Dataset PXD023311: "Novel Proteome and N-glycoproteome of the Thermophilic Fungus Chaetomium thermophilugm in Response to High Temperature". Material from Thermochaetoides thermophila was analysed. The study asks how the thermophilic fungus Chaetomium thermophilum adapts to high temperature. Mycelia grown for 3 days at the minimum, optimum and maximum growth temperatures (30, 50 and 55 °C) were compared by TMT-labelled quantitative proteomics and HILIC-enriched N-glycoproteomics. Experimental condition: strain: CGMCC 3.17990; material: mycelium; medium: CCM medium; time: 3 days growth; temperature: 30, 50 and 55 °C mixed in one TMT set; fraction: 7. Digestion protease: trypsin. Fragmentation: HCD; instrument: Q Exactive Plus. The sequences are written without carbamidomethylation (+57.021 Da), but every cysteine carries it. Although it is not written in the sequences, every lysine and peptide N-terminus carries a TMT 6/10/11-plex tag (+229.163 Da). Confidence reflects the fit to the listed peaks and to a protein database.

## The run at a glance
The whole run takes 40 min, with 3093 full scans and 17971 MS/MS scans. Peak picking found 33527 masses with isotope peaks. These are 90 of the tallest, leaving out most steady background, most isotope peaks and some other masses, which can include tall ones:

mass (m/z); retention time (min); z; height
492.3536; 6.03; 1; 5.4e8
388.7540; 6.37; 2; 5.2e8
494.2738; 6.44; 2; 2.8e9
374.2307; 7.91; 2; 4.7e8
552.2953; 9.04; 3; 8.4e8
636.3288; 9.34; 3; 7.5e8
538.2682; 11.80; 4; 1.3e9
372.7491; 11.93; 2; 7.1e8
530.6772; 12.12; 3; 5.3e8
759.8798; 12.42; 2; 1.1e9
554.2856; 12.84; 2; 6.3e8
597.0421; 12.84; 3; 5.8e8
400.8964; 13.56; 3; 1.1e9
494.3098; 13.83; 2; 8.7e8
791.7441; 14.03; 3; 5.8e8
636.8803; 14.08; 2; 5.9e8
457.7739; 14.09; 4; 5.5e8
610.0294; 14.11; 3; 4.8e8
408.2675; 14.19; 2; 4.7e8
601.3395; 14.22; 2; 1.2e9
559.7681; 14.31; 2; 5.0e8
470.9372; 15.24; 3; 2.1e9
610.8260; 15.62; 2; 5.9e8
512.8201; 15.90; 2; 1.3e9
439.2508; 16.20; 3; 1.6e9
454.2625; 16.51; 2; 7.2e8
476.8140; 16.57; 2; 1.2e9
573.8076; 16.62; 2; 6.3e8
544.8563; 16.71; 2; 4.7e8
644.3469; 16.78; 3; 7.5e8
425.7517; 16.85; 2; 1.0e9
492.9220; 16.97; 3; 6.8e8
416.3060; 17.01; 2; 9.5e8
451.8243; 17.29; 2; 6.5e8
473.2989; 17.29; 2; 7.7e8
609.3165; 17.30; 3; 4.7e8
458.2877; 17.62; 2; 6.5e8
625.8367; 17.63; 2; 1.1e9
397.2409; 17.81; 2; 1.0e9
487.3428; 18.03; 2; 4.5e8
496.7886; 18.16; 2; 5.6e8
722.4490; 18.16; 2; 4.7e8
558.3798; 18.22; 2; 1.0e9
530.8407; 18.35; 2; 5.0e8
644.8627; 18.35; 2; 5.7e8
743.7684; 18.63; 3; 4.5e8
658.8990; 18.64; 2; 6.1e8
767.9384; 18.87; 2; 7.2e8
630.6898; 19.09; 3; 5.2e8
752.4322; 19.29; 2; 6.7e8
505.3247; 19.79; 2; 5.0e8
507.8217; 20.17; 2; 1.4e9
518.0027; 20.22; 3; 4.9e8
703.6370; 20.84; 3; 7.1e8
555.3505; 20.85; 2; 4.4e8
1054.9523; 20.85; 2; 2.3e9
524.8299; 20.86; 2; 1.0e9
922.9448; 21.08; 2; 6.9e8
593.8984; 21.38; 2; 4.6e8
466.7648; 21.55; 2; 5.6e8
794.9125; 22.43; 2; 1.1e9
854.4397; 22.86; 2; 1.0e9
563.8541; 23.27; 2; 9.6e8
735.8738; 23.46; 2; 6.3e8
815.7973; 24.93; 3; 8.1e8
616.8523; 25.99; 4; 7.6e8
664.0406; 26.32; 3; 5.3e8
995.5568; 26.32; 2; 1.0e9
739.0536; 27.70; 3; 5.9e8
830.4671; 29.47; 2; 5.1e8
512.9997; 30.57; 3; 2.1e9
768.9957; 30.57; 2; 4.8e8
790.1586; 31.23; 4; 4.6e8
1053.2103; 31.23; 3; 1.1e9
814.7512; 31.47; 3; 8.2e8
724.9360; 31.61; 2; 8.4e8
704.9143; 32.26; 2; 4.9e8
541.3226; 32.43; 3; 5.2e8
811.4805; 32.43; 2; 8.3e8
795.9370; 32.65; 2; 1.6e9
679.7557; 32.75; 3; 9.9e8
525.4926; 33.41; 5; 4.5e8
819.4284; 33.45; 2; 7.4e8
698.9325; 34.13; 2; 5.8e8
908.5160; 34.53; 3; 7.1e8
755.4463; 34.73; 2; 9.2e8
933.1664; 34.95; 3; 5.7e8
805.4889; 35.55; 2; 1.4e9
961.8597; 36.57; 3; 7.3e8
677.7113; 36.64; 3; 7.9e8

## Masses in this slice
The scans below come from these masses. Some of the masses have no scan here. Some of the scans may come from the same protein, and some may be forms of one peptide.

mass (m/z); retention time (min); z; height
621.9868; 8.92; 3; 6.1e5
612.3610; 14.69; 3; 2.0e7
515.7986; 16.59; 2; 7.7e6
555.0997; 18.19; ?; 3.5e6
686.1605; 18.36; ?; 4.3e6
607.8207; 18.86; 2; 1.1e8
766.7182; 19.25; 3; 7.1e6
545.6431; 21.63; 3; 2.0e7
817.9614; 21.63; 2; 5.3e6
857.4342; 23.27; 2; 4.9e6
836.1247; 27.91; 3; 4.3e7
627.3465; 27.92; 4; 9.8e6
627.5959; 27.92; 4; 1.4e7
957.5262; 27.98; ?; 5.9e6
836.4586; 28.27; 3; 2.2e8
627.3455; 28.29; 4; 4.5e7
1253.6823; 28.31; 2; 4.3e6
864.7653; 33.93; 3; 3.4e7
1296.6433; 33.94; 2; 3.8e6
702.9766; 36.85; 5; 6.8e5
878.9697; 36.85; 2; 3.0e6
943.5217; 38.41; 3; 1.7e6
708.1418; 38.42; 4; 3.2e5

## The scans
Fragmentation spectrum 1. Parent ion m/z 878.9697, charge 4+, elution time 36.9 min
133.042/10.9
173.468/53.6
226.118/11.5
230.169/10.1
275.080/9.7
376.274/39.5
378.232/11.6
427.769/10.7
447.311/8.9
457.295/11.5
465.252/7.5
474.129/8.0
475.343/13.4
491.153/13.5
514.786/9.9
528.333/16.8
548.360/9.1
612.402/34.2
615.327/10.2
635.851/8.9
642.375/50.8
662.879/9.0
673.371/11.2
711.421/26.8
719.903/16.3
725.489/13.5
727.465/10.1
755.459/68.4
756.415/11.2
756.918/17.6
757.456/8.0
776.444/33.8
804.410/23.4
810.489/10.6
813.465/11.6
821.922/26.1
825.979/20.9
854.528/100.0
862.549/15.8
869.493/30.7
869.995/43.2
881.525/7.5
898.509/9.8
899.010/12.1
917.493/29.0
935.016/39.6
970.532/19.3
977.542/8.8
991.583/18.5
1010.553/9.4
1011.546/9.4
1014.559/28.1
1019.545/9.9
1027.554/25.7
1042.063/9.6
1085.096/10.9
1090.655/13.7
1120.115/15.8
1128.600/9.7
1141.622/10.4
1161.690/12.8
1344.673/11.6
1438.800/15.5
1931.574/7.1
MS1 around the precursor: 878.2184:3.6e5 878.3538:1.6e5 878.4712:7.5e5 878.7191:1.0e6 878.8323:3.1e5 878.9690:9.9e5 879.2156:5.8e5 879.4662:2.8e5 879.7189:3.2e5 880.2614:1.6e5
Candidate: NIANLVCNTDLNAMSVINYAVEHLHVK at M+2
Confidence in the match: 0.99
Explained peaks: 133.042 (imm(C(cam))), 230.169 (whole tag), 275.080 (int(CN)), 376.274 (y1), 457.295 (b2), 475.343 (y2), 491.153 (int(CNTD)), 528.333 (b3), 612.402 (y3), 642.375 (b4), 662.879 (y9 2+), 719.903 (y10 2+), 725.489 (y4), 727.465 (a5), 755.459 (b5), 776.444 (y11 2+), 825.979 (y12 2+), 854.528 (b6), 862.549 (y5), 869.493 (y13 2+), 869.995 (y13 2+ isotope), 935.016 (y14 2+), 970.532 (y15 2+), 991.583 (y6), 1014.559 (b7), 1027.554 (y16 2+), 1090.655 (y7), 1128.600 (b8), 1161.690 (y8), 1344.673 (b10), 1438.800 (y10)

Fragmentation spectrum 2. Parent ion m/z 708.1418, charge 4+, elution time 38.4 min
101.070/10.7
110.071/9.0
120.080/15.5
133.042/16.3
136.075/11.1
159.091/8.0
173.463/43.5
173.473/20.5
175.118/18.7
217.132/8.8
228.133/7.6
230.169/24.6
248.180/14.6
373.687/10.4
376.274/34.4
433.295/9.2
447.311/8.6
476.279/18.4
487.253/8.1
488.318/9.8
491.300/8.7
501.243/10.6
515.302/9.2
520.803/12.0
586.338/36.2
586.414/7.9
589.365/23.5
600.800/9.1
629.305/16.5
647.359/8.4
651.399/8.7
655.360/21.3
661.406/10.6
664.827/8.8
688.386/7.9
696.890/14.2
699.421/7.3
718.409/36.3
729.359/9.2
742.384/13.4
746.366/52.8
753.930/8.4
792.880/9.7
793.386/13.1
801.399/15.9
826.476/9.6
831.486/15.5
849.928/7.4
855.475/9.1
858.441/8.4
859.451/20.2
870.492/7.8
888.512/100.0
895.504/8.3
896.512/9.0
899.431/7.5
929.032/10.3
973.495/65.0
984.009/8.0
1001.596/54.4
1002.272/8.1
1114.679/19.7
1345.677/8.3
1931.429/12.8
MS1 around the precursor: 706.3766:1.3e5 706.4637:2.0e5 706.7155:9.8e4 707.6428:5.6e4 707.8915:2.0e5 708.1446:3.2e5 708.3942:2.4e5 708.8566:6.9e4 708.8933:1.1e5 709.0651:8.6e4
Candidate: DLGACLNPFGAQQLLLGLETLSLR at M+1
Confidence in the match: 0.98
Explained peaks: 101.070 (imm(Q)), 120.080 (imm(F)), 133.042 (imm(C(cam))), 175.118 (y1), 228.133 (int(LN)), 230.169 (whole tag), 488.318 (y4), 501.243 (int(PFGAQ)), 515.302 (b3), 586.338 (b4), 589.365 (y5), 629.305 (int(PFGAQQ)), 718.409 (y6), 746.366 (b5), 831.486 (y7), 859.451 (b6), 888.512 (y8), 973.495 (b7), 1001.596 (y9), 1114.679 (y10), 1345.677 (b11)

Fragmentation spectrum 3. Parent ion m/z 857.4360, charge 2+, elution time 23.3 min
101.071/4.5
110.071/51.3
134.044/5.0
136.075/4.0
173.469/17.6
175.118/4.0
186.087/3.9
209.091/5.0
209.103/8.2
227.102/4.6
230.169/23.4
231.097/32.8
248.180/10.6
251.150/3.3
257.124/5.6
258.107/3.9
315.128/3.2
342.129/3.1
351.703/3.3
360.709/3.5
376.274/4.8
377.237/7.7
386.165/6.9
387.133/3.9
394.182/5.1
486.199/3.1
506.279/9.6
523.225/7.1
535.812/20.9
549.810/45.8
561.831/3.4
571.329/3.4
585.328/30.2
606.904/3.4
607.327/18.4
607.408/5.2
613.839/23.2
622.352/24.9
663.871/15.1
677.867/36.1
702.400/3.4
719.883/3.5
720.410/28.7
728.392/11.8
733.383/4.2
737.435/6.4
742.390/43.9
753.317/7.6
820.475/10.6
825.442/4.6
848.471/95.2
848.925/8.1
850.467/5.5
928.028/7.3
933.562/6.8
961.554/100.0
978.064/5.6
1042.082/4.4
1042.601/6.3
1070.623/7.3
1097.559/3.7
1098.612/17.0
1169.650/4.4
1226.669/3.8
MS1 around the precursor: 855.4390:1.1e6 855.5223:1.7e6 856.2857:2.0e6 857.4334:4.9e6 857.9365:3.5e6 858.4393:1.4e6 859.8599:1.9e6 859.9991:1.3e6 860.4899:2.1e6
Candidate: FETLQLHAGQEPD
Confidence in the match: 0.99
Explained peaks: 101.071 (imm(Q)), 110.071 (imm(H)), 134.044 (y1), 186.087 (int(GQ)), 209.091 (int(EP-H2O)), 209.103 (int(HA)), 227.102 (int(EP)), 230.169 (whole tag), 231.097 (y2), 251.150 (int(LH)), 257.124 (int(AGQ)), 258.107 (int(QE)), 315.128 (int(GQE)), 342.129 (y3-H2O), 377.237 (b1), 386.165 (int(AGQE)), 394.182 (int(HAGQ)), 506.279 (b2), 549.810 (b7 2+), 585.328 (b8 2+), 607.327 (b3), 613.839 (b9 2+), 677.867 (b10 2+), 702.400 (b4-H2O), 720.410 (b4), 733.383 (b11-H2O 2+), 742.390 (b11 2+), 753.317 (y7), 820.475 (a5), 848.471 (b5), 848.925 (precursor-NH3 2+), 933.562 (a6), 961.554 (b6), 1070.623 (a7), 1098.612 (b7), 1169.650 (b8), 1226.669 (b9)

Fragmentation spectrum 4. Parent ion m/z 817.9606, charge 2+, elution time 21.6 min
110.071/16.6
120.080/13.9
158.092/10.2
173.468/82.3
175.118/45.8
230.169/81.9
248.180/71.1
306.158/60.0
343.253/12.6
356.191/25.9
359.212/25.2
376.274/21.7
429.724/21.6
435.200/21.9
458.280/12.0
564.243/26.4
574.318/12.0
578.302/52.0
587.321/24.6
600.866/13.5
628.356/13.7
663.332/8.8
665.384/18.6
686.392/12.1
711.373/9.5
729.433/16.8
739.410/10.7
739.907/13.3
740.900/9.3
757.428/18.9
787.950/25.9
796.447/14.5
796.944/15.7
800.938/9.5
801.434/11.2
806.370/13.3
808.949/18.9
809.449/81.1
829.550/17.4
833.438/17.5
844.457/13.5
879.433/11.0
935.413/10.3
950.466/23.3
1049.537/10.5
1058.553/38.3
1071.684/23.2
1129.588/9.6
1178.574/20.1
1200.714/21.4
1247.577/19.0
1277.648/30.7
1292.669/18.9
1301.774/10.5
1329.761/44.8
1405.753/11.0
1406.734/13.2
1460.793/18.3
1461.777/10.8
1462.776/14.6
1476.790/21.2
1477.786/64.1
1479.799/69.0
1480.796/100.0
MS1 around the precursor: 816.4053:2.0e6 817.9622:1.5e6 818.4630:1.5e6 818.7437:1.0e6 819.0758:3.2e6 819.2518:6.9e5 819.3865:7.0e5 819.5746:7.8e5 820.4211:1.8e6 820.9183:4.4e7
Candidate: IKEIEEEMR
Confidence in the match: 0.99
Explained peaks: 158.092 (y1-NH3), 175.118 (y1), 230.169 (whole tag), 306.158 (y2), 343.253 (b1), 435.200 (y3), 564.243 (y4), 600.866 (b6 2+), 665.384 (b7 2+), 729.433 (int(KEIE)), 806.370 (y6), 808.949 (precursor-H2O 2+), 809.449 (precursor-NH3 2+), 829.550 (b3), 935.413 (y7), 1071.684 (b5), 1200.714 (b6), 1292.669 (y8), 1301.774 (a7), 1329.761 (b7), 1460.793 (b8)

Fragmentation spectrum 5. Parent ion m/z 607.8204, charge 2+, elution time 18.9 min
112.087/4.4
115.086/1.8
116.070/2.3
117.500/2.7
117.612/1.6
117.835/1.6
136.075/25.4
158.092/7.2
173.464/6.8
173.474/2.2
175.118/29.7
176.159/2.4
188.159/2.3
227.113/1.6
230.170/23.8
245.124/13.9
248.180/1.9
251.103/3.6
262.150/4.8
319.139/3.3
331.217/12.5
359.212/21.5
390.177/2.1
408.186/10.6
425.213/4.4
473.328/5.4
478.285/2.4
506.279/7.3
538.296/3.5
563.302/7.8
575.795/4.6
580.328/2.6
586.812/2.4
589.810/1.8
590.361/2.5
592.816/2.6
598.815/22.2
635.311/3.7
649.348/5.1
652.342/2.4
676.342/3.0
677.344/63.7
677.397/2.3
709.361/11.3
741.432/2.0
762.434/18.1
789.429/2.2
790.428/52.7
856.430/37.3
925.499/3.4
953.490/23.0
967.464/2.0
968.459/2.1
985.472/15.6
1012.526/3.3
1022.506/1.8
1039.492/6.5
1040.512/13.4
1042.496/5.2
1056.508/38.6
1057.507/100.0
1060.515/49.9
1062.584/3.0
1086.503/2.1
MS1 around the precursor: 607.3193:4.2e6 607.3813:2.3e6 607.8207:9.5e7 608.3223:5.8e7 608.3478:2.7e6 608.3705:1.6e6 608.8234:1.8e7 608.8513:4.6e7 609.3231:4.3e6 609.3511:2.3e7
Candidate: EFGNIYSR
Confidence in the match: 0.99
Explained peaks: 112.087 (imm(R-NH3)), 136.075 (imm(Y)), 158.092 (y1-NH3), 175.118 (y1), 230.170 (whole tag), 245.124 (y2-NH3), 251.103 (int(YS)), 262.150 (y2), 319.139 (int(FGN)), 331.217 (a1), 359.212 (b1), 408.186 (y3-NH3), 425.213 (y3), 478.285 (a2), 506.279 (b2), 538.296 (y4), 563.302 (b3), 598.815 (precursor-H2O 2+), 635.311 (y5-NH3), 649.348 (a4), 652.342 (y5), 677.344 (b4), 709.361 (y6), 762.434 (a5), 790.428 (b5), 856.430 (y7), 925.499 (a6), 953.490 (b6), 1012.526 (a7), 1022.506 (b7-H2O), 1040.512 (b7)

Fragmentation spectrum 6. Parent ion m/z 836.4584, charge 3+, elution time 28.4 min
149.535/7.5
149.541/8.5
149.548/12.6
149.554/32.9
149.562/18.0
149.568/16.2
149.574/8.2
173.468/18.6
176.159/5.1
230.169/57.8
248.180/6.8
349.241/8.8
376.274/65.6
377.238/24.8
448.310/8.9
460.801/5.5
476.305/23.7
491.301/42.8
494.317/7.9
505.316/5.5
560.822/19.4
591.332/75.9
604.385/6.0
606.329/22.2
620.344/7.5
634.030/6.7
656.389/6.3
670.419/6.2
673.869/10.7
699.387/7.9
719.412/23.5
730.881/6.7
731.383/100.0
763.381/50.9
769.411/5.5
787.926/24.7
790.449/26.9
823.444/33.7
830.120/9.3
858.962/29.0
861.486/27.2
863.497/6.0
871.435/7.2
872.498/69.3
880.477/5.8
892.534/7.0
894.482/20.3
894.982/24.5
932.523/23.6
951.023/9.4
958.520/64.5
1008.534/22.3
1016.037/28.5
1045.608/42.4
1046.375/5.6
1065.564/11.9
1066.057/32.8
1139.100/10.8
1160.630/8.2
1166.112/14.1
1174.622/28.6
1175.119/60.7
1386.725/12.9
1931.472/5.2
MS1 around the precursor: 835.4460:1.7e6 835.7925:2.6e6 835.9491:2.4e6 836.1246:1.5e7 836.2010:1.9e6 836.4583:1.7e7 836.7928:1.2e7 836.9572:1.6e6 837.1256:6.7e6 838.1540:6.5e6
Candidate: FVN[Deamidated]GDKPEDIAAAIDDK at M+1
Confidence in the match: 0.90
Explained peaks: 230.169 (whole tag), 349.241 (a1), 376.274 (y1), 377.238 (b1), 448.310 (a2), 476.305 (b2), 491.301 (y2), 560.822 (b6 2+), 591.332 (b3), 606.329 (y3), 673.869 (b8 2+), 699.387 (int(DKPE)), 719.412 (y4), 731.383 (b9 2+), 763.381 (b5), 787.926 (b10 2+), 790.449 (y5), 823.444 (b11 2+), 830.120 (precursor-H2O 3+), 858.962 (b12 2+), 861.486 (y6), 863.497 (y12-H2O 2+), 872.498 (y12 2+), 894.482 (b13 2+), 894.982 (b13 2+ isotope), 932.523 (y7), 951.023 (b14 2+), 958.520 (y14 2+), 1008.534 (b15 2+), 1016.037 (y15 2+), 1045.608 (y8), 1065.564 (y16 2+), 1066.057 (b16 2+), 1160.630 (y9), 1386.725 (y11)

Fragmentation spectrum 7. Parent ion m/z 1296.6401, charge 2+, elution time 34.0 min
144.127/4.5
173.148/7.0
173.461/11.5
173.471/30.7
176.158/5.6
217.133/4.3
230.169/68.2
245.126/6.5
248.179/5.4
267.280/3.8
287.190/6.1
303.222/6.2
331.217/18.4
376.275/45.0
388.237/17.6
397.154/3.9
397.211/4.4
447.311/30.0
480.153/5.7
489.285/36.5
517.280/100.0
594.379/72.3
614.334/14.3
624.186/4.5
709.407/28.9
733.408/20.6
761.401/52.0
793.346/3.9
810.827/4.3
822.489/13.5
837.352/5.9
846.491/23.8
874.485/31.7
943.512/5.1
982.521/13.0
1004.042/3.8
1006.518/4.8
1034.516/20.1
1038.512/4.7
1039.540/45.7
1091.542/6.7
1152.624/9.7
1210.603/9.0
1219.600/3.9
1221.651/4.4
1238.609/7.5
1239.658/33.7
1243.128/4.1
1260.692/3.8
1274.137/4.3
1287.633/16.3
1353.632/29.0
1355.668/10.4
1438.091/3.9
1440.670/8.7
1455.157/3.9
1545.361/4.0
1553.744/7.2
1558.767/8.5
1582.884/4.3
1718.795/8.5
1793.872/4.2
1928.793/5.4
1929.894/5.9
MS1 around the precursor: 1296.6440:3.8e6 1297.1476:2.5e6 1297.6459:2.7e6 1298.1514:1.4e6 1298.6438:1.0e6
Candidate: TGEPFICGFDSIGCIDFAK
Confidence in the match: 0.99
Explained peaks: 217.133 (int(PF-CO)), 230.169 (whole tag), 245.126 (int(PF)), 303.222 (a1), 331.217 (b1), 376.275 (y1), 388.237 (b2), 447.311 (y2), 480.153 (int(CGFD)), 489.285 (a3), 517.280 (b3), 594.379 (y3), 614.334 (b4), 709.407 (y4), 733.408 (a5), 761.401 (b5), 822.489 (y5), 846.491 (a6), 874.485 (b6), 982.521 (y6), 1006.518 (a7), 1034.516 (b7), 1038.512 (y16 2+), 1039.540 (y7), 1091.542 (b8), 1152.624 (y8), 1210.603 (a9), 1221.651 (y9-H2O), 1238.609 (b9), 1239.658 (y9), 1287.633 (precursor-H2O 2+), 1353.632 (b10), 1440.670 (b11), 1553.744 (b12), 1558.767 (y12), 1718.795 (y13)

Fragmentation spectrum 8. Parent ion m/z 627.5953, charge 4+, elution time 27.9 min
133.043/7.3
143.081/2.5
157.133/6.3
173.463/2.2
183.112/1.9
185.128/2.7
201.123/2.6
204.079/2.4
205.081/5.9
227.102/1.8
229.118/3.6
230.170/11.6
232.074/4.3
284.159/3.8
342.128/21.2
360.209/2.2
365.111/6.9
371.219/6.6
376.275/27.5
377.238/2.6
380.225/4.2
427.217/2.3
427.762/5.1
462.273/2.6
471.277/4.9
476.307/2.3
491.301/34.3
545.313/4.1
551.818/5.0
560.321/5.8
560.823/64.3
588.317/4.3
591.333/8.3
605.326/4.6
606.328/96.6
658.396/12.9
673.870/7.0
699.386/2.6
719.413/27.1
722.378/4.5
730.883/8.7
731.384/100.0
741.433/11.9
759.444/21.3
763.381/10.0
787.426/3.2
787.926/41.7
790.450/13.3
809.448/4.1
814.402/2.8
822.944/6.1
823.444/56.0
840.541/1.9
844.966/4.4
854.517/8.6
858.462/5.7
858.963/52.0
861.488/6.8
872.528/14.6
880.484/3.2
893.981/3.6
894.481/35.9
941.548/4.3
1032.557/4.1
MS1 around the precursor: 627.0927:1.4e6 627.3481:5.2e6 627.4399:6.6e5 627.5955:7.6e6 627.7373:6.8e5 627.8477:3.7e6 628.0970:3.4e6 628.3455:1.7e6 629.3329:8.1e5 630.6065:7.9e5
Candidate: FVN[Deamidated]GDKPEDIAAAIDDK at M+1
Confidence in the match: 0.90
Explained peaks: 143.081 (int(AA)), 157.133 (int(IA-CO)), 185.128 (int(IA)), 201.123 (int(DI-CO)), 227.102 (int(PE)), 229.118 (int(DI)), 230.170 (whole tag), 342.128 (int(PED)), 360.209 (y4 2+), 376.275 (y1), 377.238 (b1), 476.307 (b2), 491.301 (y2), 551.818 (b6-H2O 2+), 560.823 (b6 2+), 588.317 (y3-H2O), 591.333 (b3), 606.328 (y3), 673.870 (b8 2+), 699.386 (int(DKPE)), 719.413 (y4), 722.378 (b9-H2O 2+), 731.384 (b9 2+), 763.381 (b5), 787.926 (b10 2+), 790.450 (y5), 823.444 (b11 2+), 858.963 (b12 2+), 861.488 (y6), 894.481 (b13 2+)

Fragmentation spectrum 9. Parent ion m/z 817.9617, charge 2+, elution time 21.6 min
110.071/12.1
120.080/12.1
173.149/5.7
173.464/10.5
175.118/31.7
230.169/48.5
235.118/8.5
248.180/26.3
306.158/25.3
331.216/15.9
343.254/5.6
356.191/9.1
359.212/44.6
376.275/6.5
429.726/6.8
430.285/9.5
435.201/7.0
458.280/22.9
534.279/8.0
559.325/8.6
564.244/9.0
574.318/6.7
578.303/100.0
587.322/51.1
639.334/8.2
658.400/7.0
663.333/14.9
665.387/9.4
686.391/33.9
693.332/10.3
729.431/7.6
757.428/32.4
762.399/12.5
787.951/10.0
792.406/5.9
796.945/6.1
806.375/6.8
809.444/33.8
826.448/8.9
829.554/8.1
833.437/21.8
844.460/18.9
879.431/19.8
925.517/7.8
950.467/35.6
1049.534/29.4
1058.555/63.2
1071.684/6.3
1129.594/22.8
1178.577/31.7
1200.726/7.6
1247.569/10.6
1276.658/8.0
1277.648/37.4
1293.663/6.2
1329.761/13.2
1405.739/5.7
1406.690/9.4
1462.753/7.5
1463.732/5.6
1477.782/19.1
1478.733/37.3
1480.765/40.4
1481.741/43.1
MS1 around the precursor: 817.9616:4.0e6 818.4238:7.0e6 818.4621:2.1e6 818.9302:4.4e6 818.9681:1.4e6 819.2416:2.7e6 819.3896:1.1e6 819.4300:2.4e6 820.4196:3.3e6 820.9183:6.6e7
The same precursor as scan 4 and at about the same time. Shared peaks include that scan's b6, b7, b7 2+, y1, y2, y3, y4 and y6.
Candidate: IKEIEEEMR
Confidence in the match: 0.90
Explained peaks: 175.118 (y1), 230.169 (whole tag), 306.158 (y2), 343.254 (b1), 435.201 (y3), 564.244 (y4), 665.387 (b7 2+), 806.375 (y6), 809.444 (precursor-NH3 2+), 829.554 (b3), 1071.684 (b5), 1200.726 (b6), 1329.761 (b7)

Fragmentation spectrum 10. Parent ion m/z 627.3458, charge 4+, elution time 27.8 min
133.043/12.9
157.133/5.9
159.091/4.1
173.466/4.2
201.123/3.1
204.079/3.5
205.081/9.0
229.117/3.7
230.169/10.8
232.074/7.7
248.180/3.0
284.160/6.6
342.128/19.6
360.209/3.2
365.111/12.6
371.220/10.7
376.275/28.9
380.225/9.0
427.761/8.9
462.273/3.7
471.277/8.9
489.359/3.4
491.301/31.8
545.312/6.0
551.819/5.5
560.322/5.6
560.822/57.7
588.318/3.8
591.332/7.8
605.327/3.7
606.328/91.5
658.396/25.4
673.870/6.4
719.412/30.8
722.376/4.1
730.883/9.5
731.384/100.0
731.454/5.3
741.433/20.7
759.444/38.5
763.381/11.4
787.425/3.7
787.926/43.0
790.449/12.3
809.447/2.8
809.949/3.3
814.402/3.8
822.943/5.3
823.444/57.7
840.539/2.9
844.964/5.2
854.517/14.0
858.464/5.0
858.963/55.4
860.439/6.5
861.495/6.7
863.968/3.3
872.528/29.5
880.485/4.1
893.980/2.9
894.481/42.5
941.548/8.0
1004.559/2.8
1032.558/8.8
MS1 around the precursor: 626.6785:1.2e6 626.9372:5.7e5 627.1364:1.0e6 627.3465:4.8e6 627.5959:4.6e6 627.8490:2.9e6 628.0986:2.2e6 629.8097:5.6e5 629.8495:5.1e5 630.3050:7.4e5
Candidate: FVN[Deamidated]GDKPEDIAAAIDDK
Confidence in the match: 0.95
Explained peaks: 201.123 (int(DI-CO)), 229.117 (int(DI)), 230.169 (whole tag), 342.128 (int(PED)), 360.209 (y4 2+), 376.275 (y1), 491.301 (y2), 551.819 (b6-H2O 2+), 560.822 (b6 2+), 588.318 (y3-H2O), 591.332 (b3), 606.328 (y3), 673.870 (b8 2+), 719.412 (y4), 722.376 (b9-H2O 2+), 731.384 (b9 2+), 763.381 (b5), 787.926 (b10 2+), 790.449 (y5), 823.444 (b11 2+), 858.963 (b12 2+), 894.481 (b13 2+)

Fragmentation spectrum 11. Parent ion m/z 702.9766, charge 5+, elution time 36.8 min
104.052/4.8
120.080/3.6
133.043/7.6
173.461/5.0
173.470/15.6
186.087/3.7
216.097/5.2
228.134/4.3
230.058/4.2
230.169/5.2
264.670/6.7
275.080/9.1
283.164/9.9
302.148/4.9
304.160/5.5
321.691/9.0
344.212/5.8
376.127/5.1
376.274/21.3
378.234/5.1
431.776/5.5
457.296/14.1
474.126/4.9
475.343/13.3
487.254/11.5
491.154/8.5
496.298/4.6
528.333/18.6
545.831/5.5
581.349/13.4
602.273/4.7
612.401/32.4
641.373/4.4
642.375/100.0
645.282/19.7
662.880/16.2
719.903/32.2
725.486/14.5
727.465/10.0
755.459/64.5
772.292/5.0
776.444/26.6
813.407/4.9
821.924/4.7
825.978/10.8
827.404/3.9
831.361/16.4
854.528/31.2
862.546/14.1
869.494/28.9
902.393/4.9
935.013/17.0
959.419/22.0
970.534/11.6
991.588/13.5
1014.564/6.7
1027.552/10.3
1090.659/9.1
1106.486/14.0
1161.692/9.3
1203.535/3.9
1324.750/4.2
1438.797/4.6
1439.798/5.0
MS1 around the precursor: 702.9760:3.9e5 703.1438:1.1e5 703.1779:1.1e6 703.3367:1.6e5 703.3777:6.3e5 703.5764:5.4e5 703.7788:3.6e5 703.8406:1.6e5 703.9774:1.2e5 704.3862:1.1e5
Candidate: NIANLVCNTDLNAMSVINYAVEHLHVK
Confidence in the match: 0.99
Explained peaks: 104.052 (imm(M)), 133.043 (imm(C(cam))), 186.087 (int(AN)), 216.097 (int(NT)), 228.134 (int(NL)), 230.169 (whole tag), 275.080 (int(CN)), 344.212 (b1), 376.127 (int(CNT)), 376.274 (y1), 431.776 (y5 2+), 457.296 (b2), 475.343 (y2), 491.154 (int(CNTD)), 496.298 (y6 2+), 528.333 (b3), 545.831 (y7 2+), 581.349 (y8 2+), 612.401 (y3), 642.375 (b4), 662.880 (y9 2+), 719.903 (y10 2+), 725.486 (y4), 727.465 (a5), 755.459 (b5), 776.444 (y11 2+), 825.978 (y12 2+), 854.528 (b6), 862.546 (y5), 869.494 (y13 2+), 935.013 (y14 2+), 970.534 (y15 2+), 991.588 (y6), 1014.564 (b7), 1027.552 (y16 2+), 1090.659 (y7), 1161.692 (y8), 1324.750 (y9), 1438.797 (y10), 1439.798 (y10 isotope)

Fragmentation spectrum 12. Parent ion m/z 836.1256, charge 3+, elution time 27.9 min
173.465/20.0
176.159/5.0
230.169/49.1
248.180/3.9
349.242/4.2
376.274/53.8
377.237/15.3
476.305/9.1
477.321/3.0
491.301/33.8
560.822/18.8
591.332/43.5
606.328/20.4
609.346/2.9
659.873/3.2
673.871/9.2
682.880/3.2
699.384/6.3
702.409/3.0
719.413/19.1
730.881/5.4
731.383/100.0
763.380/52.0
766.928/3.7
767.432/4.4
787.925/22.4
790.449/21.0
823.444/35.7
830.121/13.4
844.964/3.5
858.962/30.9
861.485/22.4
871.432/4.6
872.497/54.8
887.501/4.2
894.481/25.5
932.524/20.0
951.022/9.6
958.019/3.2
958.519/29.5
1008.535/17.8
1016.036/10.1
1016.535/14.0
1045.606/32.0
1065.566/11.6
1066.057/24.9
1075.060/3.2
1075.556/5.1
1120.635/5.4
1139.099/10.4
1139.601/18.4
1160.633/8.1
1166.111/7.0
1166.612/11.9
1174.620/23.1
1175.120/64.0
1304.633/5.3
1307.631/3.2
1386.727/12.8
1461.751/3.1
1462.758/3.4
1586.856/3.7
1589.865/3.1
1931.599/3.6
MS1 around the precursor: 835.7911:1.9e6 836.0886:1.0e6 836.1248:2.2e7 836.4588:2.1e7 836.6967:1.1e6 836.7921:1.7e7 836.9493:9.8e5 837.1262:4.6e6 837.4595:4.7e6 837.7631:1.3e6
The same neutral mass as scan 10, at another charge and at about the same time. Recurring here: scan 10's b11 2+, b12 2+, b13 2+, y1, y2, y3, y4 and y5.
Candidate: FVN[Deamidated]GDKPEDIAAAIDDK
Confidence in the match: 0.99
Explained peaks: 230.169 (whole tag), 349.242 (a1), 376.274 (y1), 377.237 (b1), 476.305 (b2), 491.301 (y2), 560.822 (b6 2+), 591.332 (b3), 606.328 (y3), 609.346 (b7 2+), 673.871 (b8 2+), 699.384 (int(DKPE)), 719.413 (y4), 731.383 (b9 2+), 763.380 (b5), 787.925 (b10 2+), 790.449 (y5), 823.444 (b11 2+), 830.121 (precursor-H2O 3+), 858.962 (b12 2+), 861.485 (y6), 872.497 (y12 2+), 894.481 (b13 2+), 932.524 (y7), 951.022 (b14 2+), 958.519 (y14 2+), 1008.535 (b15 2+), 1016.036 (y15 2+), 1016.535 (y15 2+ isotope), 1045.606 (y8), 1065.566 (y16 2+), 1066.057 (b16 2+), 1120.635 (b6), 1160.633 (y9), 1386.727 (y11), 1461.751 (b9), 1462.758 (b9 isotope)

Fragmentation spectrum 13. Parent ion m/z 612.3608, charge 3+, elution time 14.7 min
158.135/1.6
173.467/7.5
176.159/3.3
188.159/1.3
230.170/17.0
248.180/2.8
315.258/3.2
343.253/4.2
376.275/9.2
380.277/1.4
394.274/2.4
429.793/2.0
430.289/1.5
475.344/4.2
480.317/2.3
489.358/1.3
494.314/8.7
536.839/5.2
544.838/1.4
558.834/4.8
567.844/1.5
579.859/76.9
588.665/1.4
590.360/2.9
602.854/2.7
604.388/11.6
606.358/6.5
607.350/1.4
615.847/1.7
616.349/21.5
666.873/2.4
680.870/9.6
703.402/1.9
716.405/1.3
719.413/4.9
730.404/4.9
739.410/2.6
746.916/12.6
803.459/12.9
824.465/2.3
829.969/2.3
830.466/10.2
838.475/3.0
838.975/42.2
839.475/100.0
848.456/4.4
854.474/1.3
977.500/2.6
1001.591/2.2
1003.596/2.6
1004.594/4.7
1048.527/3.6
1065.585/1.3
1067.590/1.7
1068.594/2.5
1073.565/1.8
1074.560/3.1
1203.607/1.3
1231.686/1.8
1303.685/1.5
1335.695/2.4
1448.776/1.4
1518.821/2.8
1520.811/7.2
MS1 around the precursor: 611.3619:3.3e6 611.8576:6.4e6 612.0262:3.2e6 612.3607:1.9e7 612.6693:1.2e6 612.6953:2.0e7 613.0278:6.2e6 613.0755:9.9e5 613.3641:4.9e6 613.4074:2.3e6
Candidate: ISKAEEDEVK
Confidence in the match: 0.99
Explained peaks: 230.170 (whole tag), 315.258 (a1), 343.253 (b1), 376.275 (y1), 394.274 (b3 2+), 429.793 (b4 2+), 430.289 (b2), 475.344 (y2), 494.314 (b5 2+), 558.834 (b6 2+), 604.388 (y3), 606.358 (precursor-H2O 3+), 607.350 (b7-H2O 2+), 616.349 (b7 2+), 680.870 (b8 2+), 703.402 (y8 2+), 719.413 (y4), 730.404 (b9 2+), 746.916 (y9 2+), 848.456 (y5), 977.500 (y6), 1048.527 (y7), 1231.686 (b7)

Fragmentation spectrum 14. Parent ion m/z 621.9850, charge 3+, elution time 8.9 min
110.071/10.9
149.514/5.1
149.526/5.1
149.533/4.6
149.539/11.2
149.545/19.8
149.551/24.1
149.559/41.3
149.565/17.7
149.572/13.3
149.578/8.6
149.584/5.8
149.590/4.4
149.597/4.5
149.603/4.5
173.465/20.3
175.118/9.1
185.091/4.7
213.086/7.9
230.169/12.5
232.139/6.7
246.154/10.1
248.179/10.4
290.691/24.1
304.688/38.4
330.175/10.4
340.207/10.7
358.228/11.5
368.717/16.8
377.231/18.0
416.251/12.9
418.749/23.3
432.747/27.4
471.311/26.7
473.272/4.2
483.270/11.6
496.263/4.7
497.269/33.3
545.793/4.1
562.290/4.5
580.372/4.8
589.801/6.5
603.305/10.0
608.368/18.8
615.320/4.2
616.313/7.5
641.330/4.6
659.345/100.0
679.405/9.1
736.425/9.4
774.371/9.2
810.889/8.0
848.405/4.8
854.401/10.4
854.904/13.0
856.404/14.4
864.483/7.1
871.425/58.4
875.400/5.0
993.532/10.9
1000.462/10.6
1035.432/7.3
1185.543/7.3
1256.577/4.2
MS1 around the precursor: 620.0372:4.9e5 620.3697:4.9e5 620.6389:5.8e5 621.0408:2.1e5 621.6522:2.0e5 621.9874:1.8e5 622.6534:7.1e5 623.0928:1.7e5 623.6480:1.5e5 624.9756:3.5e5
Candidate: QLHAGQEPDPTTNAR
Confidence in the match: 0.99
Explained peaks: 110.071 (imm(H)), 175.118 (y1), 185.091 (int(PD-CO)), 213.086 (int(PD)), 230.169 (whole tag), 246.154 (y2), 304.688 (b3 2+), 330.175 (y6 2+), 340.207 (b4 2+), 358.228 (b1), 368.717 (b5 2+), 432.747 (b6 2+), 471.311 (b2), 497.269 (b7 2+), 545.793 (b8 2+), 562.290 (y5), 580.372 (a3), 603.305 (b9 2+), 608.368 (b3), 616.313 (precursor-NH3 3+), 641.330 (y6-H2O), 659.345 (y6), 679.405 (b4), 736.425 (b5), 774.371 (y7), 854.401 (y8-NH3), 864.483 (b6), 871.425 (y8), 993.532 (b7), 1000.462 (y9), 1185.543 (y11), 1256.577 (y12)

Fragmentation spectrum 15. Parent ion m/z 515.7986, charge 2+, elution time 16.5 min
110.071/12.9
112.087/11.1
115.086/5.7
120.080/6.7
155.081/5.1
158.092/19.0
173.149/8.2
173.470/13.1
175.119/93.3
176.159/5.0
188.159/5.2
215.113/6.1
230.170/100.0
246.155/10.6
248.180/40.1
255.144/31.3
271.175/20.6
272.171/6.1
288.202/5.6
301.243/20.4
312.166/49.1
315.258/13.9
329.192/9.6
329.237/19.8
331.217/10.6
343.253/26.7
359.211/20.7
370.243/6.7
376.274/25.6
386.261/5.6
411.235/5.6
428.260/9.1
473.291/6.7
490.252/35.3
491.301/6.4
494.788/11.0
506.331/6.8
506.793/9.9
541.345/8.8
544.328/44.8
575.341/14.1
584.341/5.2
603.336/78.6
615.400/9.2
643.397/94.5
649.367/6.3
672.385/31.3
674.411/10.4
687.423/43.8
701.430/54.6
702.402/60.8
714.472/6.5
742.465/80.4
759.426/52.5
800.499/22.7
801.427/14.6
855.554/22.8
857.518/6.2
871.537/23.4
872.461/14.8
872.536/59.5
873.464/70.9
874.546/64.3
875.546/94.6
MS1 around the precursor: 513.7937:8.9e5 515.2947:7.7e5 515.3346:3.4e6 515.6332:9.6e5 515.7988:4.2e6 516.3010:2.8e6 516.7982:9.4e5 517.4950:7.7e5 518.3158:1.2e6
Candidate: EMLVGPR
Confidence in the match: 0.99
Explained peaks: 112.087 (imm(R-NH3)), 158.092 (y1-NH3), 175.119 (y1), 230.170 (whole tag), 255.144 (y2-NH3), 271.175 (y5 2+), 272.171 (y2), 312.166 (y3-NH3), 329.192 (y3), 331.217 (a1), 359.211 (b1), 411.235 (y4-NH3), 428.260 (y4), 490.252 (b2), 506.793 (precursor-H2O 2+), 541.345 (y5), 575.341 (a3), 603.336 (b3), 672.385 (y6), 674.411 (a4), 702.402 (b4), 759.426 (b5)
Further peaks fit a co-eluting peptide: VGSAVVLR (2+, m/z 515.33): 288.202 (y2), 386.261 (b2), 473.291 (b3), 544.328 (b4), 643.397 (b5), 701.430 (y7), 742.465 (b6), 855.554 (b7)

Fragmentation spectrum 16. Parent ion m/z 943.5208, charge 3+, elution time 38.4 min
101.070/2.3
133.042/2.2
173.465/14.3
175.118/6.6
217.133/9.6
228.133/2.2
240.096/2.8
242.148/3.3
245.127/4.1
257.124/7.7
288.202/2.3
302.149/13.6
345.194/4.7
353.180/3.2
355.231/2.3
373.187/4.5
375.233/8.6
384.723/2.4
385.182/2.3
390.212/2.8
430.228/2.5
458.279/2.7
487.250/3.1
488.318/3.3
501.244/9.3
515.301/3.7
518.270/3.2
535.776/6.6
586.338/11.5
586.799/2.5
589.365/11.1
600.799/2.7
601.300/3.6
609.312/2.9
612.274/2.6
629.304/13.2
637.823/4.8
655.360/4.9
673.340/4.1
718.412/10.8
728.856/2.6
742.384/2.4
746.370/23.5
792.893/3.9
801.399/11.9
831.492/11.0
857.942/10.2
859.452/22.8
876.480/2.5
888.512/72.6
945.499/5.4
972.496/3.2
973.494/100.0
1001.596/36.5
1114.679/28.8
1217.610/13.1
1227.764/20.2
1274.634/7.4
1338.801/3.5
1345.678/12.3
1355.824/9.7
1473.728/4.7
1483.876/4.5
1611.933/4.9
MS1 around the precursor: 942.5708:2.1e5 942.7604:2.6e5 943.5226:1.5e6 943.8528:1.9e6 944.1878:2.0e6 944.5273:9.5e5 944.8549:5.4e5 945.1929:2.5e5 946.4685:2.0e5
Candidate: DLGACLNPFGAQQLLLGLETLSLR
Confidence in the match: 0.99
Explained peaks: 101.070 (imm(Q)), 133.042 (imm(C(cam))), 175.118 (y1), 217.133 (int(PF-CO)), 228.133 (int(LN)), 242.148 (int(QL)), 245.127 (int(PF)), 257.124 (int(QQ)), 288.202 (y2), 302.149 (int(PFG)), 345.194 (b1), 355.231 (int(QLL)), 373.187 (int(PFGA)), 375.233 (y3), 385.182 (int(GAQQ)), 458.279 (b2), 488.318 (y4), 501.244 (int(PFGAQ)), 515.301 (b3), 586.338 (b4), 589.365 (y5), 629.304 (int(PFGAQQ)), 718.412 (y6), 746.370 (b5), 831.492 (y7), 859.452 (b6), 888.512 (y8), 945.499 (a7), 973.494 (b7), 1001.596 (y9), 1114.679 (y10), 1217.610 (b9), 1227.764 (y11), 1274.634 (b10), 1338.801 (y12-NH3), 1345.678 (b11), 1355.824 (y12), 1473.728 (b12), 1483.876 (y13), 1611.933 (y15)

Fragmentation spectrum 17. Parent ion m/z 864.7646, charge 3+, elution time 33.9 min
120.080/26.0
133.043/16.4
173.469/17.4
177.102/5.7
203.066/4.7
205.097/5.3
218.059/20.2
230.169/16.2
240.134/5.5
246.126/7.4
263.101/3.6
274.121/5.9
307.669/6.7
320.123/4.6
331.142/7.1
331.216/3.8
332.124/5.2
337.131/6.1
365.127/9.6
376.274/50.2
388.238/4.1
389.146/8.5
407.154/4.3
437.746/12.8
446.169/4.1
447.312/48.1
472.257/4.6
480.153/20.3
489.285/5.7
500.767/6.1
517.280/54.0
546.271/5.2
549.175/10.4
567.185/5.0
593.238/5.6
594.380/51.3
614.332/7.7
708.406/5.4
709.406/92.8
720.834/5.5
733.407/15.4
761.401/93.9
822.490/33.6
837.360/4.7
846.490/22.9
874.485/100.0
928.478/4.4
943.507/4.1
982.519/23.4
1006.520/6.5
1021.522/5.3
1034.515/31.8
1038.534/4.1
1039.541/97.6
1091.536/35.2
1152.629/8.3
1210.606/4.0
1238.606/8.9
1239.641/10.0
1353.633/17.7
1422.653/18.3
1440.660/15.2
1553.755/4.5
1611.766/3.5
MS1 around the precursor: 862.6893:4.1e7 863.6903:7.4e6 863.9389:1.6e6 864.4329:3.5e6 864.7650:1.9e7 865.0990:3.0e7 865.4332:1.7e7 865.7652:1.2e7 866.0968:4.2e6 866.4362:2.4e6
Same neutral mass as scan 7, in a different charge state and at about the same time. Recurring here: scan 7's y1, y2, y3, y4, y5, y6, y7 and y8.
Candidate: TGEPFICGFDSIGCIDFAK
Confidence in the match: 0.99
Explained peaks: 120.080 (imm(F)), 133.043 (imm(C(cam))), 177.102 (int(GF-CO)), 203.066 (int(DS)), 205.097 (int(GF)), 218.059 (int(CG)), 230.169 (whole tag), 246.126 (int(IC-CO)), 263.101 (int(FD)), 274.121 (int(IC)), 320.123 (int(GFD)), 331.142 (int(ICG)), 331.216 (b1), 365.127 (int(CGF)), 376.274 (y1), 388.238 (b2), 389.146 (int(CID)), 407.154 (int(GFDS)), 446.169 (int(GCID)), 447.312 (y2), 480.153 (int(CGFD)), 489.285 (a3), 517.280 (b3), 594.380 (y3), 614.332 (b4), 709.406 (y4), 733.407 (a5), 761.401 (b5), 822.490 (y5), 846.490 (a6), 874.485 (b6), 982.519 (y6), 1006.520 (a7), 1021.522 (y7-H2O), 1034.515 (b7), 1039.541 (y7), 1091.536 (b8), 1152.629 (y8), 1210.606 (a9), 1238.606 (b9), 1353.633 (b10), 1422.653 (b11-H2O), 1440.660 (b11), 1553.755 (b12)

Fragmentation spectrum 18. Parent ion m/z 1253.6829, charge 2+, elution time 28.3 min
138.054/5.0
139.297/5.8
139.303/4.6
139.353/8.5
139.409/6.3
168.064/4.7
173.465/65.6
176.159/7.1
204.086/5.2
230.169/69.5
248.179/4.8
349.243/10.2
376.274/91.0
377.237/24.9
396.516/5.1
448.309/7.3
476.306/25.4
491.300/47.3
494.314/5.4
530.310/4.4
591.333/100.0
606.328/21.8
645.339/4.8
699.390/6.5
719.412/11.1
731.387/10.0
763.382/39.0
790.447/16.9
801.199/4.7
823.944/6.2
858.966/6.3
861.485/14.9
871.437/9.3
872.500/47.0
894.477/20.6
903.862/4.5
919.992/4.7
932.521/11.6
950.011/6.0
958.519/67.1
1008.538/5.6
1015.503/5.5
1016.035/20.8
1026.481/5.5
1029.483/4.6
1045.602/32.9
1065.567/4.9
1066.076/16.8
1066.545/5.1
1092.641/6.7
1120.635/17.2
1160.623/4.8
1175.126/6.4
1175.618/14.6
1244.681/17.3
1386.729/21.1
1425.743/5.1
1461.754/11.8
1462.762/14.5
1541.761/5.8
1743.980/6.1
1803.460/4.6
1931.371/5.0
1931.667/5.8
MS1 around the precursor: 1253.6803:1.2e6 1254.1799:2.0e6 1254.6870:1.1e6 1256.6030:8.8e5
The same neutral mass as scan 10, in a different charge state and at about the same time. The peaks in common include that scan's b9 2+, b12 2+, b13 2+, y1, y2, y3, y4 and y5.
Candidate: FVN[Deamidated]GDKPEDIAAAIDDK
Confidence in the match: 0.99
Explained peaks: 230.169 (whole tag), 349.243 (a1), 376.274 (y1), 377.237 (b1), 448.309 (a2), 476.306 (b2), 491.300 (y2), 530.310 (int(GDK)), 591.333 (b3), 606.328 (y3), 645.339 (y10 2+), 719.412 (y4), 731.387 (b9 2+), 763.382 (b5), 790.447 (y5), 858.966 (b12 2+), 861.485 (y6), 872.500 (y12 2+), 894.477 (b13 2+), 932.521 (y7), 950.011 (y14-NH3 2+), 958.519 (y14 2+), 1008.538 (b15 2+), 1016.035 (y15 2+), 1045.602 (y8), 1065.567 (y16 2+), 1092.641 (a6), 1120.635 (b6), 1160.623 (y9), 1244.681 (precursor-H2O 2+), 1386.729 (y11), 1461.754 (b9), 1462.762 (b9 isotope), 1743.980 (y12)

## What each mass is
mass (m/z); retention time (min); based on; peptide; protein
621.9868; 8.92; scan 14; QLHAGQEPDPTTNAR; O-acetylhomoserine aminocarboxypropyltransferase (G0S034)
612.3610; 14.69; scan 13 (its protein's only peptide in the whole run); ISKAEEDEVK; MYND-type domain-containing protein (G0SE98) (rests on one peptide)
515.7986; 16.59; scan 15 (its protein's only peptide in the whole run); EMLVGPR; SURF1-like protein (G0S1C1) (rests on one peptide)
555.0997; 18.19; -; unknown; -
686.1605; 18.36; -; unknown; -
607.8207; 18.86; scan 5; EFGNIYSR; O-acetylhomoserine aminocarboxypropyltransferase (G0S034)
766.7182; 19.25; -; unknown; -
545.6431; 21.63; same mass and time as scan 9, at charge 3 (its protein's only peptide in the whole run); IKEIEEEMR; Putative GTP-binding protein (G0S7S6) (rests on one peptide)
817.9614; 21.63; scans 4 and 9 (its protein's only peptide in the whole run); IKEIEEEMR; Putative GTP-binding protein (G0S7S6) (rests on one peptide)
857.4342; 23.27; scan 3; FETLQLHAGQEPD; O-acetylhomoserine aminocarboxypropyltransferase (G0S034)
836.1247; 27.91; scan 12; FVN[Deamidated]GDKPEDIAAAIDDK; O-acetylhomoserine aminocarboxypropyltransferase (G0S034)
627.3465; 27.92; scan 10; FVN[Deamidated]GDKPEDIAAAIDDK; O-acetylhomoserine aminocarboxypropyltransferase (G0S034)
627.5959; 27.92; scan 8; FVN[Deamidated]GDKPEDIAAAIDDK at M+1; O-acetylhomoserine aminocarboxypropyltransferase (G0S034)
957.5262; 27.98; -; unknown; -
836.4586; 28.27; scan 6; FVN[Deamidated]GDKPEDIAAAIDDK at M+1; O-acetylhomoserine aminocarboxypropyltransferase (G0S034)
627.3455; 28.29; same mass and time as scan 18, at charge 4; FVN[Deamidated]GDKPEDIAAAIDDK; O-acetylhomoserine aminocarboxypropyltransferase (G0S034)
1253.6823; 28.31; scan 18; FVN[Deamidated]GDKPEDIAAAIDDK; O-acetylhomoserine aminocarboxypropyltransferase (G0S034)
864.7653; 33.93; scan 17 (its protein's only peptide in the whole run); TGEPFICGFDSIGCIDFAK; Proteasome subunit beta (G0SBN3) (rests on one peptide)
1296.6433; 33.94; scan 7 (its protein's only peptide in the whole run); TGEPFICGFDSIGCIDFAK; Proteasome subunit beta (G0SBN3) (rests on one peptide)
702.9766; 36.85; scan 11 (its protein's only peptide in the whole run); NIANLVCNTDLNAMSVINYAVEHLHVK; Carbonic anhydrase (G0S2M7) (rests on one peptide)
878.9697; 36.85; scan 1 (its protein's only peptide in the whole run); NIANLVCNTDLNAMSVINYAVEHLHVK at M+2; Carbonic anhydrase (G0S2M7) (rests on one peptide)
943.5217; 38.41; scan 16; DLGACLNPFGAQQLLLGLETLSLR; O-acetylhomoserine aminocarboxypropyltransferase (G0S034)
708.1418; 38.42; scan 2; DLGACLNPFGAQQLLLGLETLSLR at M+1; O-acetylhomoserine aminocarboxypropyltransferase (G0S034)

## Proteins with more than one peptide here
- Scans 2, 3, 5, 6, 8, 10, 12, 14, 16 and 18: 5 peptides of O-acetylhomoserine aminocarboxypropyltransferase (CTHT_0008580, G0S034, Chaetomium thermophilum). These scans cover residues 8-26, 52-59, 132-148 and 273-296 of its 439 residues.